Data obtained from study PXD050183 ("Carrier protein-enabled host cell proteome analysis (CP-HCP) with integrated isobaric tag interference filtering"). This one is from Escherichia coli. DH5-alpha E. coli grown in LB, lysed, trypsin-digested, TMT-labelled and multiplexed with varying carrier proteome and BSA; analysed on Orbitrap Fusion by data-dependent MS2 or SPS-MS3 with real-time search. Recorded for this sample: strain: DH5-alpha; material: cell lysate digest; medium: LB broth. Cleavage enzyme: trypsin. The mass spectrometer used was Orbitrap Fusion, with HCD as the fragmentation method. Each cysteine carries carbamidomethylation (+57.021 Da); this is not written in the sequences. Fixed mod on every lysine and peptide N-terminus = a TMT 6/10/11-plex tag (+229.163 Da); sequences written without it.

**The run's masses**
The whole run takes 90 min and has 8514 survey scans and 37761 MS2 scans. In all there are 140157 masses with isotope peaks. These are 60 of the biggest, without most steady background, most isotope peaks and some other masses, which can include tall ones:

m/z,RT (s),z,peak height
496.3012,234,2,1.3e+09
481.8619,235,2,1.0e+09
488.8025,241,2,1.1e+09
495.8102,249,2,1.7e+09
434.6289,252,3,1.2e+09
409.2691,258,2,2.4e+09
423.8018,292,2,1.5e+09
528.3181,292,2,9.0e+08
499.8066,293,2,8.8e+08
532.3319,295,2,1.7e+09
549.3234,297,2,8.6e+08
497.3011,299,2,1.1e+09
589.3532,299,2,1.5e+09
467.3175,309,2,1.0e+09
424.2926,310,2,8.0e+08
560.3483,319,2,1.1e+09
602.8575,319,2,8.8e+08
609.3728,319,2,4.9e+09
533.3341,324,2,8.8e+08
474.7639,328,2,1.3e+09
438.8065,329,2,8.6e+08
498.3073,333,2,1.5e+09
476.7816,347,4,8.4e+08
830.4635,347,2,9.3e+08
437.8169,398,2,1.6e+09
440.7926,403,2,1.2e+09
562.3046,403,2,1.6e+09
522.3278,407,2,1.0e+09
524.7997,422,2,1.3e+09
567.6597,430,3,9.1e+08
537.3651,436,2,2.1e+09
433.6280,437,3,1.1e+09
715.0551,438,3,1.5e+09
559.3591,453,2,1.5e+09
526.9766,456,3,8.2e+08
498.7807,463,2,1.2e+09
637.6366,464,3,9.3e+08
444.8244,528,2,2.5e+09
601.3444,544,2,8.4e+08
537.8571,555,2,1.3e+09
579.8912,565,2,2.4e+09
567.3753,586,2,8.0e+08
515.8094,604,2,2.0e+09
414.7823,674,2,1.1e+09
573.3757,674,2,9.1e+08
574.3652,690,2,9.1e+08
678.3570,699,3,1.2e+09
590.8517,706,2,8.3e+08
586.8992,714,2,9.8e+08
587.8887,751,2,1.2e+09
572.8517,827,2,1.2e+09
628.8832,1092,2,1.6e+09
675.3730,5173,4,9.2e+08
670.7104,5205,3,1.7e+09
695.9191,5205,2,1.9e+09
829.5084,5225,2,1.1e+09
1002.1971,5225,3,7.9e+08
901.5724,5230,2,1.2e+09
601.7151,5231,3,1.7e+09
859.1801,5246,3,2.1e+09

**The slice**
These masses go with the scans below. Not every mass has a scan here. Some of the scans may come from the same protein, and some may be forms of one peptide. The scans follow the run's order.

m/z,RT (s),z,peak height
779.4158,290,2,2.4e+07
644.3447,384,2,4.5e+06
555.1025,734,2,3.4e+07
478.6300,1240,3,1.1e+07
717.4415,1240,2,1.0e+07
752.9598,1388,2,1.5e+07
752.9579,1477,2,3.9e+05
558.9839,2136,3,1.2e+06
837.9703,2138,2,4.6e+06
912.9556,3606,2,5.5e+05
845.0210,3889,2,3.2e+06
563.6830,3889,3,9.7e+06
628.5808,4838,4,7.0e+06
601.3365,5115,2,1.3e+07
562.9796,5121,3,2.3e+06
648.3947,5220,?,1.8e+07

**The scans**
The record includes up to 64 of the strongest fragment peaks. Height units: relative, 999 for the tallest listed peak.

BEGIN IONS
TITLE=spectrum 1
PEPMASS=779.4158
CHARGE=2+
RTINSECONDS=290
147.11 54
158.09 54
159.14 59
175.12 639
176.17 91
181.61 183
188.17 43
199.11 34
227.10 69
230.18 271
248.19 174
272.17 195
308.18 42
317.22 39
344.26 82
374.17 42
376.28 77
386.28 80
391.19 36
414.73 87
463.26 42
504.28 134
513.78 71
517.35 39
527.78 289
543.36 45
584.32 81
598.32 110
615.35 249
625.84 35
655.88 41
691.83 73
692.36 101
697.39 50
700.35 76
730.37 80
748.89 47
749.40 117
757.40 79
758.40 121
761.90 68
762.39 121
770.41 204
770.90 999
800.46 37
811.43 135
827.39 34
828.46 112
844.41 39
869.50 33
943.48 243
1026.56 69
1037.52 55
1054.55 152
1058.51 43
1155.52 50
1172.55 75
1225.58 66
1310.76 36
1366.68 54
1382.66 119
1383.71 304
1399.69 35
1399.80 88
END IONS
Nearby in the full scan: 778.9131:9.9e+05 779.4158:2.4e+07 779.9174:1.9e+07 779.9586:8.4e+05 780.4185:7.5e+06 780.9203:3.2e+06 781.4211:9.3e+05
Top hit: RNDVNPEITDR, confident, 99%
Protein: Lysine--tRNA ligase, heat inducible (lysU, P0A8N6) (or a close relative)
Labelled peaks: precursor-NH3(2+) 770.90, y1 175.12, b10 1383.71, b7(2+) 527.78, b3 615.35, y8 943.48, precursor-H2O(2+) 770.41, b7 1054.55, b5-NH3 811.43, y4 504.28, b5 828.46, b3-NH3 598.32, b10(2+) 692.36, b5(2+) 414.73, b8(2+) 584.32, b1 386.28, y6 730.37, y10 1172.55, int. PE 227.10, a7 1026.56, b7-NH3 1037.52, y1-NH3 158.09, b10-NH3 1366.68, b4-NH3 697.39, y10-NH3 1155.52, y9 1058.51, y3-NH3 374.17, b6(2+) 463.26, y7 844.41, a5 800.46, y3 391.19, b9-H2O(2+) 625.84, y7-NH3 827.39, int. PE-CO 199.11

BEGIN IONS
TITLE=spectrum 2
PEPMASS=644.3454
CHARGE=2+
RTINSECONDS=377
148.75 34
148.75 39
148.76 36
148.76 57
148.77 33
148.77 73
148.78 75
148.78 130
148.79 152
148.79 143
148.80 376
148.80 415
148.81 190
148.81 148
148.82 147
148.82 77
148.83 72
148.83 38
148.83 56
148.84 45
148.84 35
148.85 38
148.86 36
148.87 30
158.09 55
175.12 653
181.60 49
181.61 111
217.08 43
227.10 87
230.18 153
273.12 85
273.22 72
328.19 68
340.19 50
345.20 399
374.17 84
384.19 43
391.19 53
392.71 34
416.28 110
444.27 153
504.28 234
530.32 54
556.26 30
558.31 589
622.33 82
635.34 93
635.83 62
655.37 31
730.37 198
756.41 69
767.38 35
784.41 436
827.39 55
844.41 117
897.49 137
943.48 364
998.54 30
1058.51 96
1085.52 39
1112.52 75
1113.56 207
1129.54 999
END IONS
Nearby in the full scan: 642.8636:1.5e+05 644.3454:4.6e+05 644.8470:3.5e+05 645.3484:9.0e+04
Relative to scan 1, this peptide measures about 270.14 Da lighter. Shared peaks include that scan's y1, y3, y4, y6, y7 and y8. Moved by the same mass: scan 1's b3 to 345.20 (b1 here), b5 to 558.31 (b3 here), b7 to 784.41 (b5 here), b10 to 1113.56 (b8 here).
Top hit: DVNPEITDR, confident, 99%
Protein: Lysine--tRNA ligase, heat inducible (lysU, P0A8N6) (or a close relative)
Labelled peaks: y1 175.12, b3 558.31, b5 784.41, b1 345.20, y8 943.48, y4 504.28, b8 1113.56, y6 730.37, b2 444.27, b6 897.49, y7 844.41, a2 416.28, precursor-H2O(2+) 635.34, int. PE 227.10, y2-NH3 273.12, y3-NH3 374.17, a5 756.41, precursor-NH3(2+) 635.83, y7-NH3 827.39, y1-NH3 158.09, a3 530.32, y3 391.19, int. PEI 340.19, int. TD 217.08, b5-NH3 767.38, b4 655.37, b7 998.54, int. PEITD 556.26

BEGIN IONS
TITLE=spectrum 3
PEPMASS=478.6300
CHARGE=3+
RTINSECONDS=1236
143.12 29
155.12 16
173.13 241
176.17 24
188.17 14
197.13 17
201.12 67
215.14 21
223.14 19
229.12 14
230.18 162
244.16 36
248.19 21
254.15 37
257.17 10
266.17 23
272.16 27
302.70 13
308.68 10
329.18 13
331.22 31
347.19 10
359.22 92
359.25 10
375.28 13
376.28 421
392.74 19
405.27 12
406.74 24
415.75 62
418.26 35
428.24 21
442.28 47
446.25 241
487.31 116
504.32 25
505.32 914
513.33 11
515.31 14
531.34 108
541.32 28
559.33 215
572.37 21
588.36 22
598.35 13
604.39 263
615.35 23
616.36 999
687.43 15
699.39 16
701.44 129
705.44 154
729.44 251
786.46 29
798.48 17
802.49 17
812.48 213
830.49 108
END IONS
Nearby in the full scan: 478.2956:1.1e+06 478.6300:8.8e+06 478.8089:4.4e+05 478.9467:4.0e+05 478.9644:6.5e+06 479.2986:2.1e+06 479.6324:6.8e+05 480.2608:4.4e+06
Top hit: ESIGITVEK, confident, 99%
Protein: Lysine--tRNA ligase, heat inducible (lysU, P0A8N6)
Labelled peaks: b4 616.36, y2 505.32, y1 376.28, y3 604.39, b5 729.44, b2 446.25, b3 559.33, b6-H2O 812.48, y4 705.44, a5 701.44, y2-H2O 487.31, a3 531.34, b6 830.49, b1 359.22, y2-H2O(2+) 244.16, a2 418.26, a1 331.22, b3-H2O 541.32, a4 588.36, b2-H2O 428.24, a6 802.49, y4-H2O 687.43, y3(2+) 302.70, b4-H2O 598.35, y1-NH3 359.25

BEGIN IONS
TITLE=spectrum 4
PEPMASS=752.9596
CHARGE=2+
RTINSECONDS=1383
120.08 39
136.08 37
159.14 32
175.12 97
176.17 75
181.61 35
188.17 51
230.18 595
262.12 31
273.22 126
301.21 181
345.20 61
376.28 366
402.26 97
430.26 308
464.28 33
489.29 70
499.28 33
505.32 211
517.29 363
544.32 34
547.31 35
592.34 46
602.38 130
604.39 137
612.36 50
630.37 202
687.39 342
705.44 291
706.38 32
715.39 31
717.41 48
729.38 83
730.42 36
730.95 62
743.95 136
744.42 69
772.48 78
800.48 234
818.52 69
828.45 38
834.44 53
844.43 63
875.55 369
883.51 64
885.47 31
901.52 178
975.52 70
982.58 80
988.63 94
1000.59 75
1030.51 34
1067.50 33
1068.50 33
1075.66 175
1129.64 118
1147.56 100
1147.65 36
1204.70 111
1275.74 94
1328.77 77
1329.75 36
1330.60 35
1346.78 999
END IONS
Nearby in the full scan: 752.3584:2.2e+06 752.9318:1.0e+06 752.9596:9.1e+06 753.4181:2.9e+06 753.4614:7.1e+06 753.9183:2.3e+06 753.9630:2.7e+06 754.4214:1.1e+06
Relative to scan 3, this peptide measures about 71.04 Da heavier. Shared peaks include scan 3's y1, y2, y3 and y4. Moved by the same mass: that scan's b1 to 430.26 (b2 here), b2 to 517.29 (b3 here), b3 to 630.37 (b4 here), b4 to 687.39 (b5 here), b5 to 800.48 (b6 here).
Top hit: AESIGITVEK, confident, 99%
Protein: Lysine--tRNA ligase, heat inducible (lysU, P0A8N6)
Labelled peaks: y6 875.55, y1 376.28, b3 517.29, b5 687.39, b2 430.26, y4 705.44, b6 800.48, y2 505.32, b4 630.37, b1 301.21, b7 901.52, y8 1075.66, y3 604.39, precursor-H2O(2+) 743.95, a4 602.38, a1 273.22, b9 1129.64, y9 1204.70, a2 402.26, y7 988.63, b8-H2O 982.58, a6 772.48, b8 1000.59, a3 489.29, y5 818.52, b7-H2O 883.51, b4-H2O 612.36, b3-H2O 499.28

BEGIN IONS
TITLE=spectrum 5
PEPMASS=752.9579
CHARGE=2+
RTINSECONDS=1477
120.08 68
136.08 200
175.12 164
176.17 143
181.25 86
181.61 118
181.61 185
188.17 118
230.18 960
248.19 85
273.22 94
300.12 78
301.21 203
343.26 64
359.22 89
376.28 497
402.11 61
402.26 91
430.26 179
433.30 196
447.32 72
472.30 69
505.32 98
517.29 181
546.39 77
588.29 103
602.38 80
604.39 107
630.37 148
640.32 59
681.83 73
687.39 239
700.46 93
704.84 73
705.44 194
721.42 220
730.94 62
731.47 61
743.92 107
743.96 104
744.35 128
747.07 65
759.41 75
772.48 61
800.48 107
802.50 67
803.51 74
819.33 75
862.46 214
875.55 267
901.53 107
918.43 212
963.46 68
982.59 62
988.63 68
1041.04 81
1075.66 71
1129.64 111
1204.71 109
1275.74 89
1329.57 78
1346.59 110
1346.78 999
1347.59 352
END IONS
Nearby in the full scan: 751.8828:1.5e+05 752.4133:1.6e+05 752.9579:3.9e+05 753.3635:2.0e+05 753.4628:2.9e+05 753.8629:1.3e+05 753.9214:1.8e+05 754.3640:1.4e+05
The same precursor as scan 4, but 2 min later. Recurring here: scan 4's y1, y2, y3, y4, y6, y7, y8 and y9.
Top hit: AESIGITVEK, confident, 99%
Protein: Lysine--tRNA ligase, heat inducible (lysU, P0A8N6)
Labelled peaks: y1 376.28, y6 875.55, b5 687.39, b1 301.21, y4 705.44, b3 517.29, b2 430.26, b4 630.37, b9 1129.64, y9 1204.71, b6 800.48, y3 604.39, b7 901.53, precursor-H2O(2+) 743.96, y2 505.32, a1 273.22, a2 402.26, a4 602.38, y8 1075.66, y7 988.63, b8-H2O 982.59, a6 772.48

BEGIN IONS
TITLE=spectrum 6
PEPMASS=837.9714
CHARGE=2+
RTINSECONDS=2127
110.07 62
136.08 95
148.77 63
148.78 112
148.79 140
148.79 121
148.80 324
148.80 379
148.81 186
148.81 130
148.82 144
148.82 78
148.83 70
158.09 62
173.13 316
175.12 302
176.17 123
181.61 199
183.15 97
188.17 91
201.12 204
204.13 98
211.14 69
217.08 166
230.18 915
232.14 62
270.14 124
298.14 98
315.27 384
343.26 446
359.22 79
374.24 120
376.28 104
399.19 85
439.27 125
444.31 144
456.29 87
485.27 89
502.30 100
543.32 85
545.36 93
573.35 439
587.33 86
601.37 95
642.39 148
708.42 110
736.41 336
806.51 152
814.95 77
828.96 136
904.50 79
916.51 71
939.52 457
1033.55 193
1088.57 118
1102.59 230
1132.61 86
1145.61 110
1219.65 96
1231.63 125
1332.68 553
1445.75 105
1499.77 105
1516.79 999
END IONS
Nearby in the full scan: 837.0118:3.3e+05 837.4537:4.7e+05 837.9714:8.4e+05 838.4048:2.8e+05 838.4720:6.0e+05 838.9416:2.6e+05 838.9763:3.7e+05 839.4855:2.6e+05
Top hit: ITEYPAEVSPLAR, confident, 99%
Protein: Lysine--tRNA ligase, heat inducible (lysU, P0A8N6) (or a close relative)
Labelled peaks: y12 1332.68, y9 939.52, b1 343.26, b3 573.35, a1 315.27, b4 736.41, y1 175.12, y10 1102.59, b7 1033.55, y6 642.39, b2 444.31, precursor-H2O(2+) 828.96, y4-NH3 439.27, y11 1231.63, a4 708.42, int. PAE 298.14, int. PL-CO 183.15, b9 1219.65, immonium Y 136.08, a3 545.36, y4 456.29, b8 1132.61, y5 543.32, b6 904.50, int. PL 211.14, y1-NH3 158.09

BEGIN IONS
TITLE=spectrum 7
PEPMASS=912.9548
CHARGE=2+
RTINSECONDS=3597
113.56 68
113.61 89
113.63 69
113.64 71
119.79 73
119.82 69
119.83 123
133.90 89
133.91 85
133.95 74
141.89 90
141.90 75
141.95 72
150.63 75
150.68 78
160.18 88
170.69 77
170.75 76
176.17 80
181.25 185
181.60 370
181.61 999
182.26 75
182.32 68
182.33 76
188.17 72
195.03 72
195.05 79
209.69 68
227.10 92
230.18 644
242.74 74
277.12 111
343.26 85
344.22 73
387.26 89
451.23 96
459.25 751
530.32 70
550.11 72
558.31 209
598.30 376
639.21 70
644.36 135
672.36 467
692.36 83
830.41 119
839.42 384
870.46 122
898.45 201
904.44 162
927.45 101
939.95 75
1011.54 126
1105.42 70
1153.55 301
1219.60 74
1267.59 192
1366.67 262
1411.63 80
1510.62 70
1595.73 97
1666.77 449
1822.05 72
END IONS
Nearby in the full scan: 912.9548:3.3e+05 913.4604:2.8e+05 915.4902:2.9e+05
Top hit: NDVNPEITDRFEF, confident, 99%
Protein: Lysine--tRNA ligase, heat inducible (lysU, P0A8N6) (or a close relative)
Labelled peaks: b2 459.25, b4 672.36, y4 598.30, y9 1153.55, y11 1366.67, b3 558.31, b6 898.45, y10 1267.59, precursor-NH3(2+) 904.44, a4 644.36, b7 1011.54, a6 870.46, b12(2+) 830.41, y2-H2O 277.12, y7 927.45, b10(2+) 692.36, b1 344.22, a3 530.32

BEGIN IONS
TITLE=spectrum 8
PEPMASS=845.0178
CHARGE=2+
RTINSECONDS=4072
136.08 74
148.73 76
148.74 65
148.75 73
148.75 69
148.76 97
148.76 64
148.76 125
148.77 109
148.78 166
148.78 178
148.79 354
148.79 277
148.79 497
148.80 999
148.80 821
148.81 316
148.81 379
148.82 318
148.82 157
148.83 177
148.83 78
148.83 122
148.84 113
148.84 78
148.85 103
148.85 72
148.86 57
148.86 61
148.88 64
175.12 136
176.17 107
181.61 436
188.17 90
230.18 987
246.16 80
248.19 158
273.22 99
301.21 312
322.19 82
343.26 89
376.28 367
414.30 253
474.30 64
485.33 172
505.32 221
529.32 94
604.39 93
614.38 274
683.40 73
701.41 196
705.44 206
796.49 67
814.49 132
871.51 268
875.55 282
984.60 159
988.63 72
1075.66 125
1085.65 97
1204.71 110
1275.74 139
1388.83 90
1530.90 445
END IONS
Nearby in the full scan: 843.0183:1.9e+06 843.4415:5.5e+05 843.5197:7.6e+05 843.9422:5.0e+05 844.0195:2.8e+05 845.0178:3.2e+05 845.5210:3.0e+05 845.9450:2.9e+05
Relative to scan 4, the neutral mass is about 184.12 Da heavier. Recurring here: scan 4's y1, y2, y3, y4, y6, y7, y8 and y9. Shifted by that mass: scan 4's b2 to 614.38 (b4 here), b3 to 701.41 (b5 here), b4 to 814.49 (b6 here), b5 to 871.51 (b7 here), b6 to 984.60 (b8 here).
Top hit: ALAESIGITVEK, confident, 99%
Protein: Lysine--tRNA ligase, heat inducible (lysU, P0A8N6)
Labelled peaks: y1 376.28, b1 301.21, y6 875.55, b4 614.38, b7 871.51, b2 414.30, y2 505.32, y4 705.44, b5 701.41, b3 485.33, b8 984.60, y10 1275.74, b6 814.49, y8 1075.66, y9 1204.71, a1 273.22, b9 1085.65, y8-H2O(2+) 529.32, y3 604.39, y11 1388.83, b5-H2O 683.40, y7 988.63, b6-H2O 796.49

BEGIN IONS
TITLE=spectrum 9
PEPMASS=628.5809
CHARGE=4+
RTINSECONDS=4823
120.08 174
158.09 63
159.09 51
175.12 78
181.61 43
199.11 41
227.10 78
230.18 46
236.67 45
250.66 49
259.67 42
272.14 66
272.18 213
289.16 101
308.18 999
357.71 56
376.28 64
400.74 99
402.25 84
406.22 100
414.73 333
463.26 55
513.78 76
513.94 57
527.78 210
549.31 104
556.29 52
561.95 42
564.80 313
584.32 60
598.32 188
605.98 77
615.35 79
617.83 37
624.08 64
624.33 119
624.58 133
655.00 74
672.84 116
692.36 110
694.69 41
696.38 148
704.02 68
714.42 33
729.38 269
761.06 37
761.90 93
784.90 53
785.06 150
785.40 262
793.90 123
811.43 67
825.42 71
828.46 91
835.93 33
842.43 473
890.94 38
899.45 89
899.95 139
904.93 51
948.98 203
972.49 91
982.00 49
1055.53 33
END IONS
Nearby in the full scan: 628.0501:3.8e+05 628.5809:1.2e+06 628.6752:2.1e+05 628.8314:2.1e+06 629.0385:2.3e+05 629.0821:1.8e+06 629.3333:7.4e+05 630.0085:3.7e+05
Compared with scan 1, this peptide measures about 953.48 Da heavier. Recurring here: that scan's b3, b5, b5(2+), b6(2+), b7(2+), b8(2+), b10(2+) and y1.
Top hit: RNDVNPEITDRFEFFIGGR, confident, 99%
Protein: Lysine--tRNA ligase, heat inducible (lysU, P0A8N6) (or a close relative)
Labelled peaks: b3(2+) 308.18, y14(2+) 842.43, b5(2+) 414.73, y9(2+) 564.80, y12(2+) 729.38, y13-NH3(2+) 785.40, b7(2+) 527.78, y16(2+) 948.98, b3-NH3 598.32, immonium F 120.08, y6 696.38, b13-NH3(2+) 899.95, precursor-NH3(4+) 13C 624.58, y13(2+) 793.90, precursor-NH3(4+) 624.33, y11(2+) 672.84, b10(2+) 692.36, y5 549.31, y3 289.16, b5-NH3(2+) 406.22, b11-NH3(2+) 761.90, b5 828.46, y8 972.49, y15(2+) 899.45, y4 402.25, b3 615.35, int. PE 227.10, y1 175.12, b13(3+) 605.98, b14(3+) 655.00, y7 825.42, b15(3+) 704.02, b5-NH3 811.43, y3-NH3 272.14, precursor-H2O(4+) 624.08, y1-NH3 158.09, b8(2+) 584.32, b11(3+) 513.94, b4(2+) 357.71, b6(2+) 463.26, y13-H2O(2+) 784.90, y9-NH3(2+) 556.29, b2(2+) 250.66, b14(2+) 982.00, y14(3+) 561.95, int. PE-CO 199.11, y15-NH3(2+) 890.94, b15(2+) 1055.53, b4 714.42

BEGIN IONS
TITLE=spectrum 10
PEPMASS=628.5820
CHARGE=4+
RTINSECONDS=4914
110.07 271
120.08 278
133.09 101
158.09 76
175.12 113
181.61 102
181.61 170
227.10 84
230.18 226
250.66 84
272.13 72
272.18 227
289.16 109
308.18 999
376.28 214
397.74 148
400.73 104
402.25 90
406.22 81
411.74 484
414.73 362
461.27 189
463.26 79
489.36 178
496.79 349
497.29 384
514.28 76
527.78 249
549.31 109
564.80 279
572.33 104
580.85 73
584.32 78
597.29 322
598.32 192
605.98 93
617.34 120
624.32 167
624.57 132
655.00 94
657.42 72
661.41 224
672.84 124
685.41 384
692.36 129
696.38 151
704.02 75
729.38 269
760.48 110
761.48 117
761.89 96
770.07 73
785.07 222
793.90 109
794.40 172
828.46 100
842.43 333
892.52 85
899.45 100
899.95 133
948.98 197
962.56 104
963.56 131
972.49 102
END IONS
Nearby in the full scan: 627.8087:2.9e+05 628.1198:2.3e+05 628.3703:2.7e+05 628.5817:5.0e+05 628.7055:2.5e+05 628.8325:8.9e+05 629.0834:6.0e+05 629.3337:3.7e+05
The same precursor as scan 9, but 2 min later. The peaks in common include that scan's y8, y9(2+), y11(2+), y12(2+), y13(2+), y14(2+), y15(2+) and y16(2+).
Top hit: RNDVNPEITDRFEFFIGGR, confident, 99%
Protein: Lysine--tRNA ligase, heat inducible (lysU, P0A8N6) (or a close relative)
Labelled peaks: b3(2+) 308.18, b5(2+) 414.73, y14(2+) 842.43, y9(2+) 564.80, immonium F 120.08, y12(2+) 729.38, b7(2+) 527.78, y16(2+) 948.98, b3-NH3 598.32, y13(2+) 13C 794.40, precursor-NH3(4+) 624.32, y6 696.38, b13-NH3(2+) 899.95, precursor-NH3(4+) 13C 624.57, b10(2+) 692.36, y11(2+) 672.84, y1 175.12, y3 289.16, y5 549.31, y13(2+) 793.90, y8 972.49, y15(2+) 899.45, b5 828.46, b11-NH3(2+) 761.89, b14(3+) 655.00, b13(3+) 605.98, y4 402.25, int. PE 227.10, b2(2+) 250.66, b5-NH3(2+) 406.22, b6(2+) 463.26, b8(2+) 584.32, y1-NH3 158.09, b15(3+) 704.02, y3-NH3 272.13

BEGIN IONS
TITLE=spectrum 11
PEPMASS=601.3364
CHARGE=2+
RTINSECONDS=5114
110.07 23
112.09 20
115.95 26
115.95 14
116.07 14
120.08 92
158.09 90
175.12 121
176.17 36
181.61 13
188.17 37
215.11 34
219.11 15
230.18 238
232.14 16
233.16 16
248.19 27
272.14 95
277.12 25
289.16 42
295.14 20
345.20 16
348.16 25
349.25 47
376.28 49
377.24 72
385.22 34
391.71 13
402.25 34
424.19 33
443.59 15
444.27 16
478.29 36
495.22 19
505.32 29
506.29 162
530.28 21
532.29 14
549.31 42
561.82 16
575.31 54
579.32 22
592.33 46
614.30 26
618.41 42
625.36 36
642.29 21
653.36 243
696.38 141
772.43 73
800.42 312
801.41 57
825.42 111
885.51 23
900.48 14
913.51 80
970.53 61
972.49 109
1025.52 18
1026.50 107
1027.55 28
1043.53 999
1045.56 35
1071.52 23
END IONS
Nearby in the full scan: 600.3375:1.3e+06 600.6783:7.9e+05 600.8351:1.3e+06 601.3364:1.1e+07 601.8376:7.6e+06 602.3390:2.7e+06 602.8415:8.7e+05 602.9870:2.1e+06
Against scan 9, the neutral mass is about 1309.64 Da lighter. The peaks in common include scan 9's y1, y3, y4, y5, y6 and y7.
Top hit: FEFFIGGR, confident, 99%
Protein: Lysine--tRNA ligase, heat inducible (lysU, P0A8N6) (or a close relative)
Labelled peaks: b4 800.42, b3 653.36, b2 506.29, y6 696.38, y1 175.12, y7 825.42, y3-NH3 272.14, immonium F 120.08, y1-NH3 158.09, b5 913.51, a4 772.43, b1 377.24, b6 970.53, a1 349.25, precursor-H2O(2+) 592.33, y5 549.31, y3 289.16, a2 478.29, a3 625.36, y4-NH3 385.22, y2-NH3 215.11, y4 402.25, int. EFF 424.19, b7 1027.55, int. EF 277.12, a5 885.51, int. FF 295.14, immonium R-NH3 112.09, y2 232.14, y5-NH3 532.29

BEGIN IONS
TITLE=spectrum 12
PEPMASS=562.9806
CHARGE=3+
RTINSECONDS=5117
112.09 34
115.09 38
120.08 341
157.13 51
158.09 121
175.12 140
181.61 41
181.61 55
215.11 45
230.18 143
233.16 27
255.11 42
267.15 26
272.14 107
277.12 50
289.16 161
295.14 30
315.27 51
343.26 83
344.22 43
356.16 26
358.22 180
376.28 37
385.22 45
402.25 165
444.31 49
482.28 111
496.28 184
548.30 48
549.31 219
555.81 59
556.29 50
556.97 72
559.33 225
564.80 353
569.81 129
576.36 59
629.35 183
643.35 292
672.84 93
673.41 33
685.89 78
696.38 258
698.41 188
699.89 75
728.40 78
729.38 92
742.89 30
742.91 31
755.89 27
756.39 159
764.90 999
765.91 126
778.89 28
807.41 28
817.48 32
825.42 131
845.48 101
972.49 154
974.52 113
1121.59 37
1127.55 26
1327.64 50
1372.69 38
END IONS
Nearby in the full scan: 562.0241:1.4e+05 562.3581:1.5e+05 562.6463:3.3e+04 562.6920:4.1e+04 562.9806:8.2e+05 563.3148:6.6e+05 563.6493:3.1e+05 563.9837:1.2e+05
Relative to scan 11, this peptide measures about 485.26 Da heavier. The peaks in common include that scan's y1, y3, y4, y5, y6 and y7.
Top hit: ITDRFEFFIGGR, confident, 99%
Protein: Lysine--tRNA ligase, heat inducible (lysU, P0A8N6) (or a close relative)
Labelled peaks: y9(2+) 564.80, immonium F 120.08, b8(2+) 643.35, y6 696.38, b3 559.33, y5 549.31, b4-NH3 698.41, b6(2+) 496.28, b4(2+) 358.22, y4 402.25, y3 289.16, y8 972.49, y1 175.12, y7 825.42, b7(2+) 569.81, y1-NH3 158.09, b6-NH3 974.52, y3-NH3 272.14, b5-NH3 845.48, y11(2+) 672.84, b1 343.26, b10(2+) 728.40, b9(2+) 699.89, precursor-H2O(3+) 556.97, a1 315.27, y9-NH3(2+) 556.29, y11-NH3 1327.64, int. FE 277.12, b2 444.31, y2-NH3 215.11, y4-NH3 385.22, b7-NH3 1121.59, immonium R-NH3 112.09, int. FF 295.14, y7-H2O 807.41, int. FF-CO 267.15

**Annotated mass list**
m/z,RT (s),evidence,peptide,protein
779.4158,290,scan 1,RNDVNPEITDR,lysU (or a close relative)
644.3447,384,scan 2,DVNPEITDR,lysU (or a close relative)
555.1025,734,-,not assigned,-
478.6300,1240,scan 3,ESIGITVEK,lysU
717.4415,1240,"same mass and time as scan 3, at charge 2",ESIGITVEK,lysU
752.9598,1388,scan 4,AESIGITVEK,lysU
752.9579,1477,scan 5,AESIGITVEK,lysU
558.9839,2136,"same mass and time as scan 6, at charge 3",ITEYPAEVSPLAR,lysU (or a close relative)
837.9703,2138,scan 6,ITEYPAEVSPLAR,lysU (or a close relative)
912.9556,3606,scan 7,NDVNPEITDRFEF,lysU (or a close relative)
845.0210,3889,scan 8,ALAESIGITVEK,lysU
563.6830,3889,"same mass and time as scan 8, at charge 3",ALAESIGITVEK,lysU
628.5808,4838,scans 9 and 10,RNDVNPEITDRFEFFIGGR,lysU (or a close relative)
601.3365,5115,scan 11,FEFFIGGR,lysU (or a close relative)
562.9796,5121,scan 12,ITDRFEFFIGGR,lysU (or a close relative)
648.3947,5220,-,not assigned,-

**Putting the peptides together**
- Scans 1, 2, 3, 4, 5, 6, 7, 8, 9, 10, 11 and 12: 10 peptides of Lysine--tRNA ligase, heat inducible (lysU, P0A8N6). These scans cover residues 353-364 and 390-421 of its 505 residues. 7 of the peptides could also come from a close relative.